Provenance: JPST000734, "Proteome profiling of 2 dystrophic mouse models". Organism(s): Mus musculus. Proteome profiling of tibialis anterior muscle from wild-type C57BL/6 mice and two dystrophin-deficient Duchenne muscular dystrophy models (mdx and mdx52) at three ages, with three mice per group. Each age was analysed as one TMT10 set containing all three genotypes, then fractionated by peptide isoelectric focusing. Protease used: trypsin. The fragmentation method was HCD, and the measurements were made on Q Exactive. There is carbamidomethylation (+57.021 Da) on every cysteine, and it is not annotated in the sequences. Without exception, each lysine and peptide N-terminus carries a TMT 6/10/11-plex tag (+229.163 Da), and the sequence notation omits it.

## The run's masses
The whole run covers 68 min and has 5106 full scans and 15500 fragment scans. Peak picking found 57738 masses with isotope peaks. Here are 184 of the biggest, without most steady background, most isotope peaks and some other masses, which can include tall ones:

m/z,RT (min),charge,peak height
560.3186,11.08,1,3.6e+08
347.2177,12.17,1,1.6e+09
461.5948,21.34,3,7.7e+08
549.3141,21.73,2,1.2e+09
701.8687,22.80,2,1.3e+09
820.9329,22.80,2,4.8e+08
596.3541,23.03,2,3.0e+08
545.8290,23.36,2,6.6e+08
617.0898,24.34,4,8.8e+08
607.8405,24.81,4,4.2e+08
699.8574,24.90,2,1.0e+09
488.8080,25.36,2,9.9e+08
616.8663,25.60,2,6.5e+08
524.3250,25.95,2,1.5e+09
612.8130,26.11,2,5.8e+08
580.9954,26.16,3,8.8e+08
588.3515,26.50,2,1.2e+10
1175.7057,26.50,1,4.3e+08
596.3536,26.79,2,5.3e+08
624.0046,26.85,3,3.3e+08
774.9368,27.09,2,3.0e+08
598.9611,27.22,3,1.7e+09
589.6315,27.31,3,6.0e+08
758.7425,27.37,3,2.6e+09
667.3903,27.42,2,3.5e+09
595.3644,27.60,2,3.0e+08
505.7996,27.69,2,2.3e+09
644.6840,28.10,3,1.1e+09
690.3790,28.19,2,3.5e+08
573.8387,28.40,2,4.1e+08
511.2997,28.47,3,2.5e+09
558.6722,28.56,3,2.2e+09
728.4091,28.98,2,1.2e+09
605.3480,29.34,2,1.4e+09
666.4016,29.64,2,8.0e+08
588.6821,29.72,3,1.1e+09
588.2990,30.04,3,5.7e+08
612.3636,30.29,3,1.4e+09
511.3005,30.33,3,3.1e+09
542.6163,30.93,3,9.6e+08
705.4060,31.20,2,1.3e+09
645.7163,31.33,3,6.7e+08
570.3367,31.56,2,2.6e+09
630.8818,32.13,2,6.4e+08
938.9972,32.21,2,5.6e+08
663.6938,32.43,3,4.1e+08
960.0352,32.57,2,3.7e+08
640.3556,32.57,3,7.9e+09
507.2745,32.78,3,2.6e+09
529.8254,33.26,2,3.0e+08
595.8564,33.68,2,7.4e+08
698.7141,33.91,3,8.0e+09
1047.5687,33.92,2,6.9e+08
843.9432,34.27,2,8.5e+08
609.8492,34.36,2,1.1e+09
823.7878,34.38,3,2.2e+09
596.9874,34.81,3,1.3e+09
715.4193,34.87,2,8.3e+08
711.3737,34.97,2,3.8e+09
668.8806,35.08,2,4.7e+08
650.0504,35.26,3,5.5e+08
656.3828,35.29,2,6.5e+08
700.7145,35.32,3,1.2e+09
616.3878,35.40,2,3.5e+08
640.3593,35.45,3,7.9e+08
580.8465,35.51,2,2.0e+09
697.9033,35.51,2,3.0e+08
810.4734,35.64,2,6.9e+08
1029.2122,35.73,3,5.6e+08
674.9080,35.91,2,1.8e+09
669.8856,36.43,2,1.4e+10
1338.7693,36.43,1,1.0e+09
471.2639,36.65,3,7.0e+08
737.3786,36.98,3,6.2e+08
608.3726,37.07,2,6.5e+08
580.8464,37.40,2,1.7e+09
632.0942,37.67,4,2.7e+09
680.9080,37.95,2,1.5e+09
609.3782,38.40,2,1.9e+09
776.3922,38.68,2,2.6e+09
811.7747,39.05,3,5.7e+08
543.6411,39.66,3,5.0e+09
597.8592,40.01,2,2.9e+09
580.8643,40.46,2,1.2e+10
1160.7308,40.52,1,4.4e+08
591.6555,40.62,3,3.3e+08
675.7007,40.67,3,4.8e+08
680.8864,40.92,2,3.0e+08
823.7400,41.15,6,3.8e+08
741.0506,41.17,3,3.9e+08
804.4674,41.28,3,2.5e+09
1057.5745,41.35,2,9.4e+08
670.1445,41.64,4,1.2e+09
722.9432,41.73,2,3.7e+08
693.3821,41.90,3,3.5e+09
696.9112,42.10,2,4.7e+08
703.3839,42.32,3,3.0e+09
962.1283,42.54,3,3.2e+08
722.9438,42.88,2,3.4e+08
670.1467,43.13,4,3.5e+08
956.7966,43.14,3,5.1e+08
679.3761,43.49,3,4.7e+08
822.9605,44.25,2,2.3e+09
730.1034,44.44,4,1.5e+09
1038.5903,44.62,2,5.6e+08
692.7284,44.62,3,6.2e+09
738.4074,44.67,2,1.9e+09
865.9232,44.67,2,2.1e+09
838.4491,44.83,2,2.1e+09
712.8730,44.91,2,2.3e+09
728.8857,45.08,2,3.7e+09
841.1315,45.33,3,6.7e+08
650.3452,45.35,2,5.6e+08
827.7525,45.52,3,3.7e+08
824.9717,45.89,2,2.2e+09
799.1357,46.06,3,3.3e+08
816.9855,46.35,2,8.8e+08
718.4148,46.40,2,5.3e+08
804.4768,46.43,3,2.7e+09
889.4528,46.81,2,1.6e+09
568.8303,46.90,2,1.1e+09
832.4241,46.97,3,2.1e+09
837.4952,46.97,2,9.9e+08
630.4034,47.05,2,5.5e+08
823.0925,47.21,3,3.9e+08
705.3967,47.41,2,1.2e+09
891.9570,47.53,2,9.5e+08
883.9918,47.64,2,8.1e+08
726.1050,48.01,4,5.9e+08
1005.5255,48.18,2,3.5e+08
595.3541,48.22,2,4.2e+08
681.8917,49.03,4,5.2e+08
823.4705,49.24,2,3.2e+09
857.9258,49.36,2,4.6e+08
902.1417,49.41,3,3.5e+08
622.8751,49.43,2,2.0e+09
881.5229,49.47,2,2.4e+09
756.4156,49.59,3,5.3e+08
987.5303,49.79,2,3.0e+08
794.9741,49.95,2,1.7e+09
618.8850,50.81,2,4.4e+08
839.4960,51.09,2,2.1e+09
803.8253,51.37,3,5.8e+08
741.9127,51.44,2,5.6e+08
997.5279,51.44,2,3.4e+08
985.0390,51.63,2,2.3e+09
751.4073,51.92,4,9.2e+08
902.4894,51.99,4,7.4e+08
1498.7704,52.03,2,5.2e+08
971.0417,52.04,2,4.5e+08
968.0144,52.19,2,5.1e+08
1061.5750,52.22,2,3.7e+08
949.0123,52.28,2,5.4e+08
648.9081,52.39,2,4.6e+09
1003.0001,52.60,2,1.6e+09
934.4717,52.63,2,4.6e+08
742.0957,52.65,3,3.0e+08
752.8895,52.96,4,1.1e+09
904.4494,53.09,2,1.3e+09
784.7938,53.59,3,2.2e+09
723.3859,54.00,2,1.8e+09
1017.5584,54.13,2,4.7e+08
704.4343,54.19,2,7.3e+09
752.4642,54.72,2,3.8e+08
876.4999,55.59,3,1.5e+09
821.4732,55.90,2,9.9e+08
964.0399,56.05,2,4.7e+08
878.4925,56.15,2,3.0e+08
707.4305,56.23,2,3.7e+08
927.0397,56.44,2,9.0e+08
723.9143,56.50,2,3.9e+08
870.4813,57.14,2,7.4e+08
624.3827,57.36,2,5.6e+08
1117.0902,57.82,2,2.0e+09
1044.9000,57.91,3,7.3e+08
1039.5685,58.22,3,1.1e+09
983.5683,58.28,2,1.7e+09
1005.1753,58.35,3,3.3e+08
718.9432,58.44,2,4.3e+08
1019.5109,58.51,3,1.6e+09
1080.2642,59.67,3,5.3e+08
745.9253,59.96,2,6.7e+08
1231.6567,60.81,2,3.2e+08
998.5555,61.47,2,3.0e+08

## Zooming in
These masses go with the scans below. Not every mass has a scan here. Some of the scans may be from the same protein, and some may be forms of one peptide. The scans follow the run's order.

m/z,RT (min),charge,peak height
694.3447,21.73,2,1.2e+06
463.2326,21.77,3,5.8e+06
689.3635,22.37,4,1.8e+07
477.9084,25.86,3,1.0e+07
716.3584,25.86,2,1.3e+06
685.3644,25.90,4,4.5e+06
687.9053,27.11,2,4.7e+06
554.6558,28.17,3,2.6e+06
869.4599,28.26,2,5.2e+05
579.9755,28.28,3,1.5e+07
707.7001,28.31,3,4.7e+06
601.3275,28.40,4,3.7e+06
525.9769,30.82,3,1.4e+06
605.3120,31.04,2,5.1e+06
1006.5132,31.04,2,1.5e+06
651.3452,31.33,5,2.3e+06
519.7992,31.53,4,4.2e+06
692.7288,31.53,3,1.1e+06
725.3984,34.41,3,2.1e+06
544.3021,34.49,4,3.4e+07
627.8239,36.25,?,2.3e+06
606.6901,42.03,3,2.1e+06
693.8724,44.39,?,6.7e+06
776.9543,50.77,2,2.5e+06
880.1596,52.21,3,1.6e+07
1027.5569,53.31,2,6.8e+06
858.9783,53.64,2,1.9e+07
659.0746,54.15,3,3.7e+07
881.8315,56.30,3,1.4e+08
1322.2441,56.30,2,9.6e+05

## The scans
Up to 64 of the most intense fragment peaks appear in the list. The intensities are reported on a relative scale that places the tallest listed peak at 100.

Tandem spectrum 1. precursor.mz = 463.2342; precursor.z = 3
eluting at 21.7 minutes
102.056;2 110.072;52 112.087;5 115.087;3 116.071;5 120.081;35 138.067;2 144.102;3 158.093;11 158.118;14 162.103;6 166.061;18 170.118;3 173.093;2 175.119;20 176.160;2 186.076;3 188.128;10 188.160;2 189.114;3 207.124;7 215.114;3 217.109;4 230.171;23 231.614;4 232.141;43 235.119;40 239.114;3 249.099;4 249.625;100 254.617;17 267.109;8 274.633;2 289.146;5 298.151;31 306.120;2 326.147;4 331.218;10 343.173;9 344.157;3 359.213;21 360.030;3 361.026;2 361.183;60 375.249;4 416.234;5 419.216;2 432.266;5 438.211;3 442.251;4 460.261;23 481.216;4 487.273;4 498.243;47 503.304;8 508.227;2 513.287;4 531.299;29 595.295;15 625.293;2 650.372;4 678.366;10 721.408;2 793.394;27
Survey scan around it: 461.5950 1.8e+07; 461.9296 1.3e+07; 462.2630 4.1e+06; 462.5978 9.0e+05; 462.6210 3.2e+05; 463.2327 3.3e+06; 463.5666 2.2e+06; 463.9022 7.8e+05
Peak identities:
y1 +R	175.119
y2 +G	232.141
y3 +E	361.183
y4 +H	498.243
y4++	249.625
y5 +P	595.295
y5++	298.151
b1 +E	359.213
b2 +T	460.261
b3 +A	531.299
b4 +F	678.366
b5 +D	793.394
y1-NH3	158.093
y2-NH3	215.114
y3-H2O	343.173
y3-NH3	344.157
y4-NH3	481.216
y5-H2O++	289.146
b2-H2O	442.251
b3-H2O	513.287
a1	331.218
a2	432.266
a3	503.304
a4	650.372
int(TA)	173.093
int(PH-CO)	207.124
int(PH)	235.119
int(HE-CO)	239.114
int(HE-H2O)	249.099
int(HE)	267.109
imm(E)	102.056
imm(H)	110.072
imm(R-NH3)	112.087
imm(F)	120.081
tag ion	230.171
Peptide candidates: {"ETAFDPHEGR": "99%"}

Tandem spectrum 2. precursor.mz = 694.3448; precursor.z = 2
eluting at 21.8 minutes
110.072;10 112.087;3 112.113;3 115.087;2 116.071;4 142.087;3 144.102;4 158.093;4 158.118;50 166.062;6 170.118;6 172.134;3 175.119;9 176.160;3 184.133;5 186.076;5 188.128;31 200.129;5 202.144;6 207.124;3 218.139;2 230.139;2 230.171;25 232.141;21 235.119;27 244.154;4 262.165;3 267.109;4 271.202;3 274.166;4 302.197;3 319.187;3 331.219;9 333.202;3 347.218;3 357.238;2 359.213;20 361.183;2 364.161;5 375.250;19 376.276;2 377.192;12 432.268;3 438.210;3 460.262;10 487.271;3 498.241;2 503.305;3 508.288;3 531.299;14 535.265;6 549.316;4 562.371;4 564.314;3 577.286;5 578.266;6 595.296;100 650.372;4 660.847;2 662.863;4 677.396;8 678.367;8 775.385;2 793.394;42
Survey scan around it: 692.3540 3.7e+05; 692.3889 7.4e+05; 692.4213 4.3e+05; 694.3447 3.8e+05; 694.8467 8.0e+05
The same neutral mass as scan 1, in a different charge state and at about the same time. The peaks in common include that scan's b3, b4, b5, y1, y2, y3, y4 and y5.
Peak identities:
y1 +R	175.119
y2 +G	232.141
y3 +E	361.183
y4 +H	498.241
y5 +P	595.296
b1 +E	359.213
b2 +T	460.262
b3 +A	531.299
b4 +F	678.367
b5 +D	793.394
y1-NH3	158.093
y5-H2O	577.286
y5-NH3	578.266
b5-H2O	775.385
a1	331.219
a2	432.268
a3	503.305
a4	650.372
int(PH-CO)	207.124
int(PH)	235.119
int(HE)	267.109
int(PHE)	364.161
imm(H)	110.072
imm(R-NH3)	112.087
tag ion	230.171
Peptide candidates: {"ETAFDPHEGR": "99%"}

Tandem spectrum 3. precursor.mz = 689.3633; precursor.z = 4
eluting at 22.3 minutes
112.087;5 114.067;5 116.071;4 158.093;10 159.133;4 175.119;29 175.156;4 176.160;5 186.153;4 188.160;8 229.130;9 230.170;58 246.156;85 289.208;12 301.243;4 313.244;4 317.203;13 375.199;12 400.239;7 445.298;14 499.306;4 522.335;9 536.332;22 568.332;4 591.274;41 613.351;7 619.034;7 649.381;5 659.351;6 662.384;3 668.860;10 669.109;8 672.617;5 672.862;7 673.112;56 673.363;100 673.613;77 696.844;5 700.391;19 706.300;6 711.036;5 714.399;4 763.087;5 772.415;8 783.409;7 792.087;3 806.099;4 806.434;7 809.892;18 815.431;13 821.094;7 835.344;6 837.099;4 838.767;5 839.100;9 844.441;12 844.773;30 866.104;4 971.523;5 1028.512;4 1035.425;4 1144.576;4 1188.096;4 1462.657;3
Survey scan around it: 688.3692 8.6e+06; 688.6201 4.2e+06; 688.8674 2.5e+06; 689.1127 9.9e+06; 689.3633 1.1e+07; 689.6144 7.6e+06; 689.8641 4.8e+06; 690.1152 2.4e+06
Peak identities:
y1 +R	175.119
y2 +A	246.156
y3 +E	375.199
y5 +SE	591.274
y6 +D	706.300
y7 +E	835.344
y9 +AE	1035.425
y10++ +K	696.844
y12++ +PE	809.892
y13+++ +K	659.351
b1 +S	317.203
b6++	568.332
y1-NH3	158.093
y2-NH3	229.130
b2-CH4SO	400.239
b3-CH4SO	499.306
b4-CH4SO	613.351
b5-CH4SO	714.399
b8-NH3++	672.862
a1	289.208
p-CH4SO++++	673.112
imm(R-NH3)	112.087
tag ion	230.170
p-CH4SO++++ isotope	673.363
p-CH4SO++++ 2nd isotope	673.613
Peptide candidates: {"SM[+15.9949]VNTKPEKAEEDSEEAR with an M+1 precursor": "99%"}

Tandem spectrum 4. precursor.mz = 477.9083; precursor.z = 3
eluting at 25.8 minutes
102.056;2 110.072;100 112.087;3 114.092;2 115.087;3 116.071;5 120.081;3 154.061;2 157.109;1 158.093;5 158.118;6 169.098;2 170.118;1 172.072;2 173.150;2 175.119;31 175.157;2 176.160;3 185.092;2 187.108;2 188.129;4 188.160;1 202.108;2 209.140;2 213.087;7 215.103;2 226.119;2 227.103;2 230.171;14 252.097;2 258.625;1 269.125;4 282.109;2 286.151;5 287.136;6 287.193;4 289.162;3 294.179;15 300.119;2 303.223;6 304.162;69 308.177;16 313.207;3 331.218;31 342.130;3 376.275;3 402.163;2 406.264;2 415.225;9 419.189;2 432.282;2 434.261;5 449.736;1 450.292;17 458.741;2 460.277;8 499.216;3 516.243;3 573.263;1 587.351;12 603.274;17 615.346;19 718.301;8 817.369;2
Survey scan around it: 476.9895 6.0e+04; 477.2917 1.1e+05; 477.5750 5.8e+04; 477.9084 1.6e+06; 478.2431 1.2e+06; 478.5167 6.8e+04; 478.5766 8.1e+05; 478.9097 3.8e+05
Peak identities:
y1 +R	175.119
y2 +E	304.162
y3 +D	419.189
y4 +P	516.243
y4++	258.625
y5 +S	603.274
y6 +D	718.301
y7 +V	817.369
b1 +T	331.218
b3 +FH	615.346
b3++	308.177
b5++ +VD	415.225
b6++ +S	458.741
y1-H2O	157.109
y1-NH3	158.093
y2-H2O	286.151
y2-NH3	287.136
y3-NH3	402.163
y4-NH3	499.216
b2-H2O	460.277
b6-H2O++	449.736
a1	303.223
a2	450.292
a3	587.351
int(SP)	185.092
int(VD-CO)	187.108
int(PD)	213.087
int(VD)	215.103
int(DSP-H2O)	282.109
int(DSP)	300.119
int(PDE)	342.130
imm(E)	102.056
imm(H)	110.072
imm(R-NH3)	112.087
imm(F)	120.081
tag ion	230.171
Peptide candidates: {"TFHVDSPDER": "99%"}

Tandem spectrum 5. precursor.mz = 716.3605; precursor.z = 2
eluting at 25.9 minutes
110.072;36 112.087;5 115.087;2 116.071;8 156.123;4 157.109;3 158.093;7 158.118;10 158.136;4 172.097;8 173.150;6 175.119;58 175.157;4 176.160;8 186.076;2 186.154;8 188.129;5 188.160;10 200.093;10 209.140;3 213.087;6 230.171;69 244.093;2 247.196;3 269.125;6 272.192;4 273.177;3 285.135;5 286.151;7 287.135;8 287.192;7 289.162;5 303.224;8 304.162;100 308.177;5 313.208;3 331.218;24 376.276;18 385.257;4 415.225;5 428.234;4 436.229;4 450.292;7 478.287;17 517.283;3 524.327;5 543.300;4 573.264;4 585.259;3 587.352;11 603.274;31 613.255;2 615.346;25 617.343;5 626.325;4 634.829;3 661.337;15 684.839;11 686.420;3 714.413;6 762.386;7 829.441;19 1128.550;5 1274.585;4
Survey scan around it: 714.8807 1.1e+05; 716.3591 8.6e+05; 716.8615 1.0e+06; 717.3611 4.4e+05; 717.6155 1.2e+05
The same neutral mass as scan 4, in a different charge state and at about the same time. Shared peaks include scan 4's b1, b3, b5++, y1, y2 and y5.
Peak identities:
y1 +R	175.119
y2 +E	304.162
y5 +SPD	603.274
b1 +T	331.218
b2 +F	478.287
b3 +H	615.346
b4 +V	714.413
b5 +D	829.441
b5++	415.225
b8 +SPD	1128.550
y1-H2O	157.109
y1-NH3	158.093
y2-H2O	286.151
y2-NH3	287.135
y5-H2O	585.259
a1	303.224
a2	450.292
a3	587.352
a4	686.420
int(PD)	213.087
int(FH)	285.135
imm(H)	110.072
imm(R-NH3)	112.087
tag ion	230.171
Peptide candidates: {"TFHVDSPDER": "99%"}

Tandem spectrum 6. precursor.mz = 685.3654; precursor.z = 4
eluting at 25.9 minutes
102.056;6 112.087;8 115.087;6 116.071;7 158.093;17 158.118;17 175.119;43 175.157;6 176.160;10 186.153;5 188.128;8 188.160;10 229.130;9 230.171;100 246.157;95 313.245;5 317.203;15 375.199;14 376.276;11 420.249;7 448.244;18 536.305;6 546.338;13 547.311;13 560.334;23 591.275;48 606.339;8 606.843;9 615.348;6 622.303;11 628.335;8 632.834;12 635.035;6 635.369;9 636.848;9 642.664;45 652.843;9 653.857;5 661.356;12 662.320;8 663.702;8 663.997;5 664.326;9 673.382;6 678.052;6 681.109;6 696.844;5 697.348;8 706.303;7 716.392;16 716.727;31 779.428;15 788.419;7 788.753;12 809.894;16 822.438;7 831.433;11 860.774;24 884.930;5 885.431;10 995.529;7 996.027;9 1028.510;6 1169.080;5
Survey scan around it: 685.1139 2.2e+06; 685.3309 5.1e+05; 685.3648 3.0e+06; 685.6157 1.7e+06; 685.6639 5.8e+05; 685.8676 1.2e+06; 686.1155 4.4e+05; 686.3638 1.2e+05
Peak identities:
y1 +R	175.119
y2 +A	246.157
y3 +E	375.199
y5 +SE	591.275
y6 +D	706.303
y10++	696.844
y12++ +PE	809.894
b1 +S	317.203
b2 +M	448.244
b3 +V	547.311
b4 +N	661.356
b6++ +TK	560.334
b8++ +PE	673.382
b11+++ +KAE	635.035
b12+++ +E	678.052
b13+++ +D	716.392
b15+++ +SE	788.419
b16+++ +E	831.433
y1-NH3	158.093
y2-NH3	229.130
a2	420.249
imm(E)	102.056
imm(R-NH3)	112.087
tag ion	230.171
b11+++ isotope	635.369
y10++ isotope	697.348
b13+++ isotope	716.727
b15+++ isotope	788.753
Peptide candidates: {"SMVNTKPEKAEEDSEEAR with an M+1 precursor": "99%"}

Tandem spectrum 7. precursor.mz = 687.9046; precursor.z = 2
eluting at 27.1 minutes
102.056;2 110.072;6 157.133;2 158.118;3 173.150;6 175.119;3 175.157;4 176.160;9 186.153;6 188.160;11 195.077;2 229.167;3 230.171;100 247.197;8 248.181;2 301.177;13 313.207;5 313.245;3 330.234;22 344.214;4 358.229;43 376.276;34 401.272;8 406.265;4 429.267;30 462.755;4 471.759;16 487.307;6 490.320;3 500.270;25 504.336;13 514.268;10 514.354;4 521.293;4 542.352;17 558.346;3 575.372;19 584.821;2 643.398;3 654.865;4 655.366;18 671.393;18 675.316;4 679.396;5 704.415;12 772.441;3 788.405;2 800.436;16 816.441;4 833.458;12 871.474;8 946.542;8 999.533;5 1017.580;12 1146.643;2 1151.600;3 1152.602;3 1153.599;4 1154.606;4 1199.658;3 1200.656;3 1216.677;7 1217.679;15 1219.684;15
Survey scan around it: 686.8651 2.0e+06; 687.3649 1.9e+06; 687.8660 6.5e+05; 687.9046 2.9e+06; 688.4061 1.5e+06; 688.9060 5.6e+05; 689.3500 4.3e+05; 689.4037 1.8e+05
Peak identities:
y1 +K	376.276
y2 +Q	504.336
y3 +A	575.372
y4 +E	704.415
y5 +E	833.458
y6 +L	946.542
y7 +A	1017.580
b1 +Q	358.229
b2 +A	429.267
b3 +L	542.352
b4 +E	671.393
b5 +E	800.436
b6 +A	871.474
b7 +Q	999.533
y2-NH3	487.307
y3-NH3	558.346
a1	330.234
a2	401.272
a3	514.354
a4	643.398
a5	772.441
p-NH3++	679.396
imm(E)	102.056
tag ion	230.171
Peptide candidates: {"QALEEAQK": "99%"}

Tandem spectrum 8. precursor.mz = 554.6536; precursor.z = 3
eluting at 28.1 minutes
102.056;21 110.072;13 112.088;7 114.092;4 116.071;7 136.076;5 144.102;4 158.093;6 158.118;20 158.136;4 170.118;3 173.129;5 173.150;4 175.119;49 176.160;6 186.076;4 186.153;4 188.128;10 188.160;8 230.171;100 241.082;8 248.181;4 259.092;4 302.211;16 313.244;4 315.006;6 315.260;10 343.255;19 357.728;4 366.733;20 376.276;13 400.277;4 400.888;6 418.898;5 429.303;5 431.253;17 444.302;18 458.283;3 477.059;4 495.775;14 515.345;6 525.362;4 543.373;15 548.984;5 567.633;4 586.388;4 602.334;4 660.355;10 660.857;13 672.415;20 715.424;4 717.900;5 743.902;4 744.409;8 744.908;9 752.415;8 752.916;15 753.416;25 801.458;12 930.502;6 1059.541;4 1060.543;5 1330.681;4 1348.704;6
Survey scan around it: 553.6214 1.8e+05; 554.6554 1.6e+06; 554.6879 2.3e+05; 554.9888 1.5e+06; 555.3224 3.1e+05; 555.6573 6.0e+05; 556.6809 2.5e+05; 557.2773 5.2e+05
Peak identities:
y1 +R	175.119
y3++ +AK	302.211
y4++ +E	366.733
y5++ +E	431.253
y6++ +E	495.775
y9++ +TVE	660.355
b1 +L	343.255
b2 +T	444.302
b3 +V	543.373
b4 +E	672.415
b5 +E	801.458
b6 +E	930.502
b7 +E	1059.541
y1-NH3	158.093
y3-NH3	586.388
y4-NH3	715.424
y4-H2O++	357.728
b3-H2O	525.362
a1	315.260
p-NH3+++	548.984
int(EE-H2O)	241.082
int(EE)	259.092
int(AK)	429.303
imm(E)	102.056
imm(R-NH3)	112.088
tag ion	230.171
y9++ isotope	660.857
b7 isotope	1060.543
Peptide candidates: {"LTVEEEEAKR": "99%"}

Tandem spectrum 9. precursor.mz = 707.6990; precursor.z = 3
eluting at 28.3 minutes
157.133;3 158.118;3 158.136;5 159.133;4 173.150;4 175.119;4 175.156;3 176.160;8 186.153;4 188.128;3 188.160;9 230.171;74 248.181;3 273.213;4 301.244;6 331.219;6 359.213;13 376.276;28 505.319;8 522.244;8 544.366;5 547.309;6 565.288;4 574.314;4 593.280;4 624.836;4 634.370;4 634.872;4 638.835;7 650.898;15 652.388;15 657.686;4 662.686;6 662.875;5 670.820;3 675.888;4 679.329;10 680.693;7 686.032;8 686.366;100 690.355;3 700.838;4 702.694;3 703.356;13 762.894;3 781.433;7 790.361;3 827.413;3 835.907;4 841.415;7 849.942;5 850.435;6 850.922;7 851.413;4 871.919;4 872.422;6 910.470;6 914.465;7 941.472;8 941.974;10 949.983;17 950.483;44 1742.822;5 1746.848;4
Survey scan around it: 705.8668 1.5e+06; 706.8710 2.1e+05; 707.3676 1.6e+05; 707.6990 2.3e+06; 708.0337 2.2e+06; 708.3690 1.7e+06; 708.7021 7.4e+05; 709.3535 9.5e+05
Peak identities:
y1 +K	376.276
y2 +E	505.319
y3 +F	652.388
y4 +E	781.433
y5 +E	910.470
y6++ +K	634.370
b1 +E	359.213
b2 +M[+31.9898]	522.244
b3 +A	593.280
b5-CH4SO	790.361
a1	331.219
a3	565.288
p-CH4SO+++	686.366
tag ion	230.171
y6++ isotope	634.872
Peptide candidates: {"EM[+31.9898]ANM[+15.9949]KEEFEK": "90%"}

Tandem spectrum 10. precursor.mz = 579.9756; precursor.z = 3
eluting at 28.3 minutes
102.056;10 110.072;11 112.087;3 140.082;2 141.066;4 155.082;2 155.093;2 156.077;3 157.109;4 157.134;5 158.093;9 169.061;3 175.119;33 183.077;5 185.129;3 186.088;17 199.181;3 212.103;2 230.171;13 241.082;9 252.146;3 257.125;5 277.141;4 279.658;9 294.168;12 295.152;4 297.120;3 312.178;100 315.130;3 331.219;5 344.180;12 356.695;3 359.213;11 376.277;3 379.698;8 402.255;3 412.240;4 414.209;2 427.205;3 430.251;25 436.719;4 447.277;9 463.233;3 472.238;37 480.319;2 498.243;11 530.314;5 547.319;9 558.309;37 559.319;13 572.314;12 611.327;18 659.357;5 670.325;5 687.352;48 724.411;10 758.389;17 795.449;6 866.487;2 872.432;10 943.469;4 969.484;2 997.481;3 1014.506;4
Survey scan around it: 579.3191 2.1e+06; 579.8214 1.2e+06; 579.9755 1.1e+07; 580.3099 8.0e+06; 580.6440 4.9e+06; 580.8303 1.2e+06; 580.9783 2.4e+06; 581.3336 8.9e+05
Peak identities:
y1 +R	175.119
y2 +H	312.178
y3 +D	427.205
y4 +A	498.243
y5 +L	611.327
y6 +I	724.411
y7 +A	795.449
y8 +A	866.487
b1 +E	359.213
b2 +A	430.251
b3 +Q	558.309
b4 +E	687.352
b5 +A	758.389
b6 +N	872.432
b7 +A	943.469
b8 +A	1014.506
y1-H2O	157.109
y1-NH3	158.093
y2-H2O	294.168
y2-NH3	295.152
b2-H2O	412.240
b4-NH3	670.325
b8-NH3	997.481
a1	331.219
a2	402.255
a3	530.314
a4	659.357
int(AI-CO)	157.134
int(AI)	185.129
int(AN)	186.088
int(ANA)	257.125
int(EAN-H2O)	297.120
int(EAN)	315.130
imm(E)	102.056
imm(H)	110.072
imm(R-NH3)	112.087
tag ion	230.171
Peptide candidates: {"EAQEANAAILADHR": "99%"}

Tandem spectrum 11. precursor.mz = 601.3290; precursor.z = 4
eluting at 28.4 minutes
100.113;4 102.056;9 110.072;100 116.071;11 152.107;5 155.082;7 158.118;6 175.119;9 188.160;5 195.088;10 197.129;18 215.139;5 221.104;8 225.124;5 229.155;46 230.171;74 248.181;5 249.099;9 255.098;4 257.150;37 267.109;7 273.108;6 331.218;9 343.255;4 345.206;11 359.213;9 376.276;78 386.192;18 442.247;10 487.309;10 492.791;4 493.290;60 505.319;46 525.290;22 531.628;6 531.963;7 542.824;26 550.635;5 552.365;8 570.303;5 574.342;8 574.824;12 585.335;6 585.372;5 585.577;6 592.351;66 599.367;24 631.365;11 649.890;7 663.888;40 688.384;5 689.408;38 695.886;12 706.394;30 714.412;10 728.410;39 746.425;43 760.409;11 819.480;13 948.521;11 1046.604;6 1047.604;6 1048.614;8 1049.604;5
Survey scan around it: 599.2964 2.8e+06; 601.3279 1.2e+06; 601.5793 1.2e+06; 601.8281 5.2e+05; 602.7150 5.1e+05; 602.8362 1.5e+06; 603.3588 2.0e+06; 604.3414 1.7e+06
Peak identities:
y1 +K	376.276
y2 +E	505.319
y3 +S	592.351
y4 +P	689.408
y4++	345.206
y5 +G	746.425
y6++ +H	442.247
b1 +E	359.213
b5++	525.290
b6++ +V	574.824
b7++ +I	631.365
b8++ +E	695.886
b9++ +E	760.409
y2-H2O	487.309
y3-H2O	574.342
y5-H2O	728.410
a1	331.218
int(GP)	155.082
int(HG)	195.088
int(EH-H2O)	249.099
int(EH)	267.109
imm(E)	102.056
imm(H)	110.072
tag ion	230.171
Peptide candidates: {"EM[+15.9949]AKDVIEEHGPSEK": "99%"}

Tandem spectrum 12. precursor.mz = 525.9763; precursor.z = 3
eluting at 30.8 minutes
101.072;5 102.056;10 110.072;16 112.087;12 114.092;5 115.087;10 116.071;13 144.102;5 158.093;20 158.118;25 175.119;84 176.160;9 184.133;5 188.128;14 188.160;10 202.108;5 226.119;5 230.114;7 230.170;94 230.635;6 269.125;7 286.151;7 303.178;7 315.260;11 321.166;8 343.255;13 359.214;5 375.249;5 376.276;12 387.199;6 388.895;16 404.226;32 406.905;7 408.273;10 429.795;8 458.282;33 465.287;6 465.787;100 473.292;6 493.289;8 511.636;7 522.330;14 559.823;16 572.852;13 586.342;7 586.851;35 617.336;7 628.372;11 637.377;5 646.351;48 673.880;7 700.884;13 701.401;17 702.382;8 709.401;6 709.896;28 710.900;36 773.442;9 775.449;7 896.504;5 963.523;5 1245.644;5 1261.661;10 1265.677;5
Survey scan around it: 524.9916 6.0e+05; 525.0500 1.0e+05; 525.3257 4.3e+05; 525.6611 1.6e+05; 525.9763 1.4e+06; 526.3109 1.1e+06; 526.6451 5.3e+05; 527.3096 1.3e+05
Peak identities:
y1 +R	175.119
y2 +Q	303.178
y3 +T	404.226
y5 +LE	646.351
y7++ +KD	559.823
y8++ +D	617.336
b1 +L	343.255
b2 +D	458.282
b3++ +K	408.273
b4++ +D	465.787
b5++ +L	522.330
b6++ +E	586.851
b7++ +T	637.377
b8++ +Q	701.401
y1-NH3	158.093
y2-NH3	286.151
y3-NH3	387.199
b7-H2O++	628.372
a1	315.260
int(TQ)	230.114
int(DK)	473.292
imm(Q)	101.072
imm(E)	102.056
imm(R-NH3)	112.087
tag ion	230.170
Peptide candidates: {"LDKDLETQR": "99%"}

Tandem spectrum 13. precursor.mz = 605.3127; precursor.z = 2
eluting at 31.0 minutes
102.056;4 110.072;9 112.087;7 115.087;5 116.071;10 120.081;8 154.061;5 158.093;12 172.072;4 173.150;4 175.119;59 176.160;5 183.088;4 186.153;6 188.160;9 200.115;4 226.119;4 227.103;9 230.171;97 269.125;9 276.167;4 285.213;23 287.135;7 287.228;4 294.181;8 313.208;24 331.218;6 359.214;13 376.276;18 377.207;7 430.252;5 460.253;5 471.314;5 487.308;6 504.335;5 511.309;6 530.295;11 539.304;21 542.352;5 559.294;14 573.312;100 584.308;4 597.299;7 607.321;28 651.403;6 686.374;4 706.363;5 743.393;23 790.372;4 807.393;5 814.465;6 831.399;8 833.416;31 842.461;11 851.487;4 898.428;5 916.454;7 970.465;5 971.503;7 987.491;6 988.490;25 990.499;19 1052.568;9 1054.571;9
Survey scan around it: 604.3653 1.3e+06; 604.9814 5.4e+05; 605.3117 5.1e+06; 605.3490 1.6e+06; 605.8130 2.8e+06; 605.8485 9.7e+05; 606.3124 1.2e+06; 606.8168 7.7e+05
Peak identities:
y1 +R	175.119
y4 +GVE	460.253
y5 +F	607.321
y7 +PE	833.416
b1 +M[+15.9949]	377.207
b5	807.393
y1-NH3	158.093
y2-NH3	287.135
b3-CH4SO	539.304
b4-CH4SO	686.374
b5-CH4SO	743.393
b6-CH4SO	842.461
b7-CH4SO	971.503
p-CH4SO++	573.312
imm(E)	102.056
imm(R-NH3)	112.087
imm(F)	120.081
tag ion	230.171
Peptide candidates: {"M[+15.9949]PEFGVER": "99%"}

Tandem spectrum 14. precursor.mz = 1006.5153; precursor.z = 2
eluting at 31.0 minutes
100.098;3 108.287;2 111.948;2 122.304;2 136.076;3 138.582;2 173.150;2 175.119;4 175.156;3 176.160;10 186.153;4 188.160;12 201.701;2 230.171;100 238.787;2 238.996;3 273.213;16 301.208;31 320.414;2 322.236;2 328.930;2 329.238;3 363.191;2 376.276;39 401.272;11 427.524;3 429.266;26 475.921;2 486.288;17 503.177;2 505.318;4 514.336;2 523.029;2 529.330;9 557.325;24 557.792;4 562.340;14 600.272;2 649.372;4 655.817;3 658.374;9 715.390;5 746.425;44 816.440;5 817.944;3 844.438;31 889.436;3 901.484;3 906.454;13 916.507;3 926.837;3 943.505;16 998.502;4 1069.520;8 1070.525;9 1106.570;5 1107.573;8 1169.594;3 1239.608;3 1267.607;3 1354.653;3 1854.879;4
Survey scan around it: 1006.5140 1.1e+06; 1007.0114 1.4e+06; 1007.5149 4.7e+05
Peak identities:
y1 +K	376.276
y2 +E	505.318
y3 +G	562.340
y4 +S	649.372
y5 +P	746.425
y6 +C	906.454
y7 +Y	1069.520
y10 +GEV	1354.653
b1 +A	301.208
b2 +Q	429.266
b3 +G	486.288
b4 +A	557.325
b5 +T	658.374
b6 +G	715.390
b7 +E	844.438
b8 +V	943.505
b9 +Y	1106.570
y6-NH3	889.436
a1	273.213
a2	401.272
a4	529.330
a7	816.440
imm(Y)	136.076
tag ion	230.171
y7 isotope	1070.525
Peptide candidates: {"AQGATGEVYCPSGEK": "99%"}

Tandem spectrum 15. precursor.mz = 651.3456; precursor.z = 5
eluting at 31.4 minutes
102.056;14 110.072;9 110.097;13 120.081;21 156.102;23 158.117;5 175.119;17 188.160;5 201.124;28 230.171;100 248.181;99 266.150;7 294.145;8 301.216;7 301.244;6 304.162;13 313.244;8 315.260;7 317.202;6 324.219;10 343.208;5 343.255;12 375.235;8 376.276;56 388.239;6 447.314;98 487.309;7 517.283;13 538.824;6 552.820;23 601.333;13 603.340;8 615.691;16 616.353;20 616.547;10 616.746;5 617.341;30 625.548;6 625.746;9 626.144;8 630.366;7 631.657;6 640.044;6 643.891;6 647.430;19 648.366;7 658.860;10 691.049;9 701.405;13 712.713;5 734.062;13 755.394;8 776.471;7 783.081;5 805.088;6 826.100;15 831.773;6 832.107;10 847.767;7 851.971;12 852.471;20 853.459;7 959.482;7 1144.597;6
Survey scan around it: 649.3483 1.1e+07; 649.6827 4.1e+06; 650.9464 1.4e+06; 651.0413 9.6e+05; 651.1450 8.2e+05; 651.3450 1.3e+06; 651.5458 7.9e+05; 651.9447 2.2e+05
Peak identities: nothing assigned
Peptide candidates: unassigned

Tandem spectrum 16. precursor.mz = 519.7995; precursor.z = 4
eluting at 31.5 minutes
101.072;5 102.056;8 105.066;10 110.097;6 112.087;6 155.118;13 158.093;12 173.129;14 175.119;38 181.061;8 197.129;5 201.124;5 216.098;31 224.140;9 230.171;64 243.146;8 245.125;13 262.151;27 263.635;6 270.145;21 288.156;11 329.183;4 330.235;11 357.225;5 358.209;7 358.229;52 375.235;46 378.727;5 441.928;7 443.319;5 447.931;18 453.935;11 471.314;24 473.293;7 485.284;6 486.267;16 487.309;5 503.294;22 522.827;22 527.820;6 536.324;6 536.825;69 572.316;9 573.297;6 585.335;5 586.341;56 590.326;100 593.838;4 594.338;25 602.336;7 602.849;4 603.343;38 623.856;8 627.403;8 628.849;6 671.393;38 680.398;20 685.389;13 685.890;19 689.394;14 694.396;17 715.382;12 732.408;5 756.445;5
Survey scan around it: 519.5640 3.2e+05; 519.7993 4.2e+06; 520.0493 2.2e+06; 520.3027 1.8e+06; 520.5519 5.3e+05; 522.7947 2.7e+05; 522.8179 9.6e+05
Peak identities:
y1 +R	175.119
y2 +S	262.151
y3 +L	375.235
y4 +Q	503.294
y5 +S	590.326
y6 +V	689.394
b1 +Q	358.229
b2 +L	471.314
b3 +D	586.341
b4 +E	715.382
b5++ +K	536.825
b6++ +D	594.338
b8++ +SL	694.396
y1-NH3	158.093
y2-NH3	245.125
y3-H2O	357.225
y3-NH3	358.209
y4-H2O	485.284
y4-NH3	486.267
y4-H2O++	243.146
y5-H2O	572.316
y5-NH3	573.297
b5-H2O++	527.820
b6-H2O++	585.335
b7-H2O++	628.849
b8-H2O++	685.389
b8-NH3++	685.890
a1	330.235
a2	443.319
int(SL-CO)	173.129
int(SL)	201.124
int(SQ)	216.098
int(SQL)	329.183
int(KD)	473.293
int(EK)	487.309
int(DEK)	602.336
imm(Q)	101.072
imm(E)	102.056
imm(R-NH3)	112.087
tag ion	230.171
Peptide candidates: {"QLDEKDSLVSQLSR": "99%"}

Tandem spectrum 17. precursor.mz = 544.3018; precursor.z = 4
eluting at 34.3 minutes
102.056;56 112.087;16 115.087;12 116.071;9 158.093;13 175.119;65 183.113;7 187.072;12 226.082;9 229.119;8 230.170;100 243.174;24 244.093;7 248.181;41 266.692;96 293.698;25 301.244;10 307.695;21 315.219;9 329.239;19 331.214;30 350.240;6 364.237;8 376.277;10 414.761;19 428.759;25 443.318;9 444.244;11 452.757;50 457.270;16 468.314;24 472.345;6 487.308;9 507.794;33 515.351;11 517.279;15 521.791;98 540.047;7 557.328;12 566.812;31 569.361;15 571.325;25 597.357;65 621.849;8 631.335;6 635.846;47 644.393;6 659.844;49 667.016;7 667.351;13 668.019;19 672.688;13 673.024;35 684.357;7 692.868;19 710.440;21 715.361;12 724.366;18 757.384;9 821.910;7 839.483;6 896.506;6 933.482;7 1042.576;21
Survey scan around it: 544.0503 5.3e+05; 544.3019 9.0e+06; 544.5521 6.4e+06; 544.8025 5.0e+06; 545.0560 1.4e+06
Peak identities:
y1 +R	175.119
y2++ +K	266.692
y3++ +Q[+0.9840]	331.214
y5++ +NE	452.757
y6++ +E	517.279
y7++ +V	566.812
y8++ +E	631.335
y9++ +G	659.844
y10++ +E	724.366
b1 +V	329.239
b2++ +R	243.174
b3++ +E	307.695
b4++ +L	364.237
b5++ +E	428.759
b6++ +G	457.270
b7 +E	1042.576
b7++	521.791
b8++ +V	571.325
b9++ +E	635.846
b10++ +N	692.868
b11++ +E	757.384
b12++ +Q[+0.9840]	821.910
y1-NH3	158.093
y2-NH3	515.351
y3-NH3	644.393
y5-NH3++	444.244
y10-H2O++	715.361
b2-NH3	468.314
b3-NH3	597.357
b4-NH3	710.440
b5-NH3	839.483
b6-NH3	896.506
b10-NH3++	684.357
a1	301.244
p-NH3++++	540.047
int(EG)	187.072
int(EN-H2O)	226.082
int(EV)	229.119
int(EN)	244.093
int(Q[+0.9840]K)	487.308
imm(E)	102.056
imm(R-NH3)	112.087
tag ion	230.170
Peptide candidates: {"VRELEGEVENEQ[+0.9840]KR": "99%"}

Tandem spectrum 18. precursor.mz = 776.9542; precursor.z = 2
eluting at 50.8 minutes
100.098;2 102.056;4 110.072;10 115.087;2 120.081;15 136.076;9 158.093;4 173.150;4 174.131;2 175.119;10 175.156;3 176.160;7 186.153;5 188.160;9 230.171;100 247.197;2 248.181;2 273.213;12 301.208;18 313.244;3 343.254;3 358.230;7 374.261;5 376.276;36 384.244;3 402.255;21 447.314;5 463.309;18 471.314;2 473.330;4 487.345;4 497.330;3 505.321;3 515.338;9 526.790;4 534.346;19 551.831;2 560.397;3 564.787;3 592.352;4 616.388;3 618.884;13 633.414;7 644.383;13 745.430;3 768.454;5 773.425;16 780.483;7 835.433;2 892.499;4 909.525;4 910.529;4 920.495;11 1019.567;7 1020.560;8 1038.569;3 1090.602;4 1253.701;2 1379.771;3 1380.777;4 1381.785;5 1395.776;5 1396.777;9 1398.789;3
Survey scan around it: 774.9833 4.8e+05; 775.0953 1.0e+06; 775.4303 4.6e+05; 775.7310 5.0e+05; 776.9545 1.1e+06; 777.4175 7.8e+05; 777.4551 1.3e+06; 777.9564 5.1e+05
Peak identities:
y1 +K	376.276
y2 +S	463.309
y3 +A	534.346
y4 +V	633.414
y5 +F	780.483
y6 +E	909.525
y7 +E	1038.569
b1 +A	301.208
b2 +T	402.255
b3 +I	515.338
b4 +E	644.383
b5 +E	773.425
b6 +F	920.495
b7 +V	1019.567
b8 +A	1090.602
y4-NH3	616.388
y6-NH3	892.499
y7-H2O	1020.560
b2-H2O	384.244
b3-H2O	497.330
a1	273.213
a2	374.261
a3	487.345
a5	745.430
imm(E)	102.056
imm(F)	120.081
tag ion	230.171
y6 isotope	910.529
Peptide candidates: {"ATIEEFVASK": "99%"}

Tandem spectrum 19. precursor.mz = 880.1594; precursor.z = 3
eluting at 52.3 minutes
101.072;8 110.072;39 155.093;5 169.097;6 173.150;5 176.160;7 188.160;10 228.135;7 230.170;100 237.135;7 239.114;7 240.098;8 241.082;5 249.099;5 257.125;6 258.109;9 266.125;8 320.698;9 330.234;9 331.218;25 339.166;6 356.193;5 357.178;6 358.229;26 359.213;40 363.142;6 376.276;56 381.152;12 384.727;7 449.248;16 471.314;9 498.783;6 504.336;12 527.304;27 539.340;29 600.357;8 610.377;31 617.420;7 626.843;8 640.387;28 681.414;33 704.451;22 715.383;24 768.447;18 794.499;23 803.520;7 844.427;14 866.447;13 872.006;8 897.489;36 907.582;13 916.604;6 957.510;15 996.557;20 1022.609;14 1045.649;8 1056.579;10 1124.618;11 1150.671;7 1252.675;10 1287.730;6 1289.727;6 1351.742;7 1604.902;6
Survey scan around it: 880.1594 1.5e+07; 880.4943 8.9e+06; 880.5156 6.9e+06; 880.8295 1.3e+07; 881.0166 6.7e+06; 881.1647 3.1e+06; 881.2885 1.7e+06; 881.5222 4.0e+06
Peak identities:
y1 +K	376.276
y2 +Y	539.340
y3 +A	610.377
y4 +A	681.414
y5 +L	794.499
y6 +I	907.582
y7 +D	1022.609
y8 +Q	1150.671
y9 +H	1287.730
y16++	1056.579
b1 +E	359.213
b3 +PA	527.304
b4 +L	640.387
b5 +Q	768.447
b6 +E	897.489
b7 +V	996.557
b8 +Q	1124.618
b9 +Q	1252.675
b10 +V	1351.742
b13++ +HQD	866.447
a1	331.218
int(PA)	169.097
int(VQ)	228.135
int(VH)	237.135
int(QE-H2O)	240.098
int(QQ)	257.125
int(QE)	258.109
int(HQ)	266.125
int(QEV-H2O)	339.166
int(VQQ)	356.193
int(QEV)	357.178
int(HQD)	381.152
imm(Q)	101.072
imm(H)	110.072
tag ion	230.170
Peptide candidates: {"EPALQEVQQVHQDILAAYK": "99%"}

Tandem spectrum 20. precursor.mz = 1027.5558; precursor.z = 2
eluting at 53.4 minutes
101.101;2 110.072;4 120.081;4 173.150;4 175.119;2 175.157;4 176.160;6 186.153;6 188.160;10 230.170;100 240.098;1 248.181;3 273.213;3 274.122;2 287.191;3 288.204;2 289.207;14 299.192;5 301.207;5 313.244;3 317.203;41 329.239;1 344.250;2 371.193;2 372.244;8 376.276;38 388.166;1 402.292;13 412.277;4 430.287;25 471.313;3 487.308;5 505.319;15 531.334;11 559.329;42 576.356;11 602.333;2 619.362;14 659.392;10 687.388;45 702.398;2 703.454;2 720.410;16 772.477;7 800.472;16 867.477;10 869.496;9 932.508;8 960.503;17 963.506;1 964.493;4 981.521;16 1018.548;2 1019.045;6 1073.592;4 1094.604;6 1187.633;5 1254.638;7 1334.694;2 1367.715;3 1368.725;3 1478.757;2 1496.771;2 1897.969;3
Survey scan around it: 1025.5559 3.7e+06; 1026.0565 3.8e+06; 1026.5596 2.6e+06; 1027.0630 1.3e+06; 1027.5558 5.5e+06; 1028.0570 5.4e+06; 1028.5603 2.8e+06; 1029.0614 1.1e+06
Peak identities:
y1 +K	376.276
y2 +E	505.319
y3 +N	619.362
y4 +T	720.410
y5 +F	867.477
y6 +N	981.521
y7 +I	1094.604
y8 +C	1254.638
y9 +L	1367.715
b1 +S	317.203
b2 +L	430.287
b3 +E	559.329
b4 +Q	687.388
b5 +L	800.472
b6 +C	960.503
b7 +I	1073.592
b8 +N	1187.633
b9 +F	1334.694
y2-H2O	487.308
y3-NH3	602.333
y4-H2O	702.398
y6-H2O	963.506
y6-NH3	964.493
y10-NH3	1478.757
b2-H2O	412.277
a1	289.207
a2	402.292
a3	531.334
a4	659.392
a5	772.477
a6	932.508
p-H2O++	1018.548
p-NH3++	1019.045
int(LC)	274.122
int(LEQ)	371.193
int(CIN)	388.166
imm(F)	120.081
tag ion	230.170
y9 isotope	1368.725
Peptide candidates: {"SLEQLCINFTNEK": "99%"}

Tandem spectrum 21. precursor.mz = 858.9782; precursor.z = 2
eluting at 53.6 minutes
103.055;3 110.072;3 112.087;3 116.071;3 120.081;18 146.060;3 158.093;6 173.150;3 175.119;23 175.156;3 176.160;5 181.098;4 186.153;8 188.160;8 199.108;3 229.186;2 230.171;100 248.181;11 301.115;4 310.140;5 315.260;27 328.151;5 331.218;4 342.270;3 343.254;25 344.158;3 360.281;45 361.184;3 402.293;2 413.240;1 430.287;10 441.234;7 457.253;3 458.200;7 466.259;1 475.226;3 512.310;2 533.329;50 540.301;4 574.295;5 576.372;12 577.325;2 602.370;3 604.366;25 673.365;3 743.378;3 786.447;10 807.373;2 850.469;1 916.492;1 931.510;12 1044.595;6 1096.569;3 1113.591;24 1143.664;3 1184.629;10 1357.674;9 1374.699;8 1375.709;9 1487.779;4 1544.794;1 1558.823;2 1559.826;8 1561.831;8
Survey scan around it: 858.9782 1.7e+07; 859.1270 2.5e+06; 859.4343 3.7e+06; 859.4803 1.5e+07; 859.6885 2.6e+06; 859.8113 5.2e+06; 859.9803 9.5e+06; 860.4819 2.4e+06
Peak identities:
y1 +R	175.119
y3 +GE	361.184
y4 +N	475.226
y5 +V	574.295
y6 +V	673.365
y7 +L	786.447
y10 +PTE	1113.591
y11 +A	1184.629
y12 +W[+3.9949]	1374.699
b1 +L	343.254
b2 +W[+3.9949]	533.329
b3 +A	604.366
b6 +PTE	931.510
b7 +L	1044.595
b8 +V	1143.664
y1-NH3	158.093
y3-NH3	344.158
y4-NH3	458.200
y10-NH3	1096.569
y12-NH3	1357.674
a1	315.260
a3	576.372
p-NH3++	850.469
int(PT-H2O)	181.098
int(PT)	199.108
int(NGE)	301.115
int(PTE-H2O)	310.140
int(PTE)	328.151
int(PTEL)	441.234
int(PTELV)	540.301
imm(R-NH3)	112.087
tag ion	230.171
y12 isotope	1375.709
Peptide candidates: {"LW[+3.9949]APTELVVNGER": "90%"}

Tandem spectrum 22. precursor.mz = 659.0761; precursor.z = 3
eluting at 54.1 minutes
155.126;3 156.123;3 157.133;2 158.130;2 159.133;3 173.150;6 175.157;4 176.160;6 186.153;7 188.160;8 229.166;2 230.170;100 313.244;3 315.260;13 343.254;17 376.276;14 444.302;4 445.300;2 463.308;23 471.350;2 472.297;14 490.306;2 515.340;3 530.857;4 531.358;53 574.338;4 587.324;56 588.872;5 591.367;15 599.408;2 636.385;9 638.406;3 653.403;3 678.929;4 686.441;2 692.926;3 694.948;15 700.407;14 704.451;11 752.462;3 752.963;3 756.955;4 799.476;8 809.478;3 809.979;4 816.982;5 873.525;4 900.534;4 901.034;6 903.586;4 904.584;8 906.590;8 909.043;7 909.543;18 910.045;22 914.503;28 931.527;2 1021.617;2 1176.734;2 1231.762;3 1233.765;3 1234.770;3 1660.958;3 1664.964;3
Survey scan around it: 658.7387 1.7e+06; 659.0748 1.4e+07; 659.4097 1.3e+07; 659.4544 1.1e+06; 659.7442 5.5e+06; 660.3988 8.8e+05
Peak identities:
y1 +K	376.276
y2 +S	463.308
y3 +Q	591.367
y4 +L	704.451
y5++ +K	531.358
y6 +D	1176.734
y6++	588.872
y7++ +V	638.406
y8++ +L	694.948
y9++ +D	752.462
y10++ +Q[+0.9840]	816.982
b1 +L	343.254
b2 +Q[+0.9840]	472.297
b3 +D	587.324
b4 +L	700.407
b5 +V	799.476
b6 +D	914.503
b7++ +K	636.385
b8++ +L	692.926
b9++ +Q	756.955
y2-H2O	445.300
y3-NH3	574.338
y4-H2O	686.441
a1	315.260
a2	444.302
p-NH3+++	653.403
int(KL)	471.350
int(KLQ)	599.408
tag ion	230.170
y9++ isotope	752.963
Peptide candidates: {"LQ[+0.9840]DLVDKLQSK": "99%"}

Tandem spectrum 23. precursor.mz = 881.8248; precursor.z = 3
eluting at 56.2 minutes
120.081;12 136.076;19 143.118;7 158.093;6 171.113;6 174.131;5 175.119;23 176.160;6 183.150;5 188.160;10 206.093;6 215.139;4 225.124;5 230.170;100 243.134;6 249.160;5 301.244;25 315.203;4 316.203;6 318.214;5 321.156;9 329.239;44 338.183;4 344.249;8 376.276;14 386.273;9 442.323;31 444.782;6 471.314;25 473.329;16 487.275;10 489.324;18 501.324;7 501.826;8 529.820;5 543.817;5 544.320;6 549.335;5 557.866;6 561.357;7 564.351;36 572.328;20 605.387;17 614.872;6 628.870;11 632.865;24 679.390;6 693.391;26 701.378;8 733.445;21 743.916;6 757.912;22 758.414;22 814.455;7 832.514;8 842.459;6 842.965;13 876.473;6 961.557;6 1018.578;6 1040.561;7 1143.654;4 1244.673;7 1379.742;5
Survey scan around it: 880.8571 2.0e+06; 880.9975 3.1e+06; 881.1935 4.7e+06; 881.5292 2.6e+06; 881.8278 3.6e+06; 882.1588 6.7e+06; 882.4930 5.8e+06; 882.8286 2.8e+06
Peak identities:
y1 +R	175.119
y2 +Y	338.183
y4 +LL	564.351
y8++	632.865
b1 +V	329.239
b2 +L	442.323
b3 +Y	605.387
b4 +Q	733.445
b5 +V	832.514
b6 +E	961.557
b7 +G	1018.578
b10 +FVD	1379.742
b14++	1040.561
y1-NH3	158.093
y2-NH3	321.156
a1	301.244
int(DKNN)	701.378
imm(F)	120.081
imm(Y)	136.076
tag ion	230.170
Peptide candidates: {"VLYQVEGFVDKNNDLLYR": "99%"}

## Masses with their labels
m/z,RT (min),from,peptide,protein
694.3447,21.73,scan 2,ETAFDPHEGR,Ppp1r3a
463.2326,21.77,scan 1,ETAFDPHEGR,Ppp1r3a
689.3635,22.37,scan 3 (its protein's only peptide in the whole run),SM[+15.9949]VNTKPEKAEEDSEEAR with an M+1 precursor,Cdc37 (rests on one peptide)
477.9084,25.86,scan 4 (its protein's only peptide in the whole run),TFHVDSPDER,Akt2 (rests on one peptide)
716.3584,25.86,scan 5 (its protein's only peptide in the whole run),TFHVDSPDER,Akt2 (rests on one peptide)
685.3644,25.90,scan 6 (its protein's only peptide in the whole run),SMVNTKPEKAEEDSEEAR with an M+1 precursor,Cdc37 (rests on one peptide)
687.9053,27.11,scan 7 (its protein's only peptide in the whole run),QALEEAQK,Vps53 (rests on one peptide)
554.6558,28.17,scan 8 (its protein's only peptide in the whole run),LTVEEEEAKR,Slc8a3 (rests on one peptide)
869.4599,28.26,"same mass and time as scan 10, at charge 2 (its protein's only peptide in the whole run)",EAQEANAAILADHR,Uaca (rests on one peptide)
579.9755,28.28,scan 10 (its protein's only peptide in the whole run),EAQEANAAILADHR,Uaca (rests on one peptide)
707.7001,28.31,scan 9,EM[+31.9898]ANM[+15.9949]KEEFEK,Myh1
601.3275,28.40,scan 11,EM[+15.9949]AKDVIEEHGPSEK,Fxr1
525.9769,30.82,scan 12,LDKDLETQR,Taok1
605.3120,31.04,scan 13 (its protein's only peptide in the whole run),M[+15.9949]PEFGVER,Ecsit (rests on one peptide)
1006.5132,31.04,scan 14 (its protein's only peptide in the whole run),AQGATGEVYCPSGEK,Irf2bpl (rests on one peptide)
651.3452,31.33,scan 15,not assigned,-
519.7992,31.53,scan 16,QLDEKDSLVSQLSR,Myh1
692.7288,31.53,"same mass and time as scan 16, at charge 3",QLDEKDSLVSQLSR,Myh1
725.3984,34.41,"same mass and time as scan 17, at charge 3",VRELEGEVENEQ[+0.9840]KR,Myh1 (or a close relative)
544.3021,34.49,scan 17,VRELEGEVENEQ[+0.9840]KR,Myh1 (or a close relative)
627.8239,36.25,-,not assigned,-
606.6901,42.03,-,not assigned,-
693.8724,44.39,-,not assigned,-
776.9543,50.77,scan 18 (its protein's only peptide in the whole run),ATIEEFVASK,Ighmbp2 (rests on one peptide)
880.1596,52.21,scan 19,EPALQEVQQVHQDILAAYK,Sync
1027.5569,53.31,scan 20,SLEQLCINFTNEK,Myh1 (or a close relative)
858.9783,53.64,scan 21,LW[+3.9949]APTELVVNGER,Dhdh
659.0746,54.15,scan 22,LQ[+0.9840]DLVDKLQSK,Myh1
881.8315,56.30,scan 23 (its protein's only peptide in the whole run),VLYQVEGFVDKNNDLLYR,Myo1b (rests on one peptide)
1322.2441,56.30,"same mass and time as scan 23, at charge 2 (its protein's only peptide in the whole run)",VLYQVEGFVDKNNDLLYR,Myo1b (rests on one peptide)

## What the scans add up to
- Scans 9, 16, 17, 20 and 22: 5 peptides of Myosin-1 (Myh1, Q5SX40). These scans cover residues 475-487, 855-865, 1297-1310, 1826-1839 and 1871-1881 of its 1942 residues. 2 of the peptides could also come from a close relative.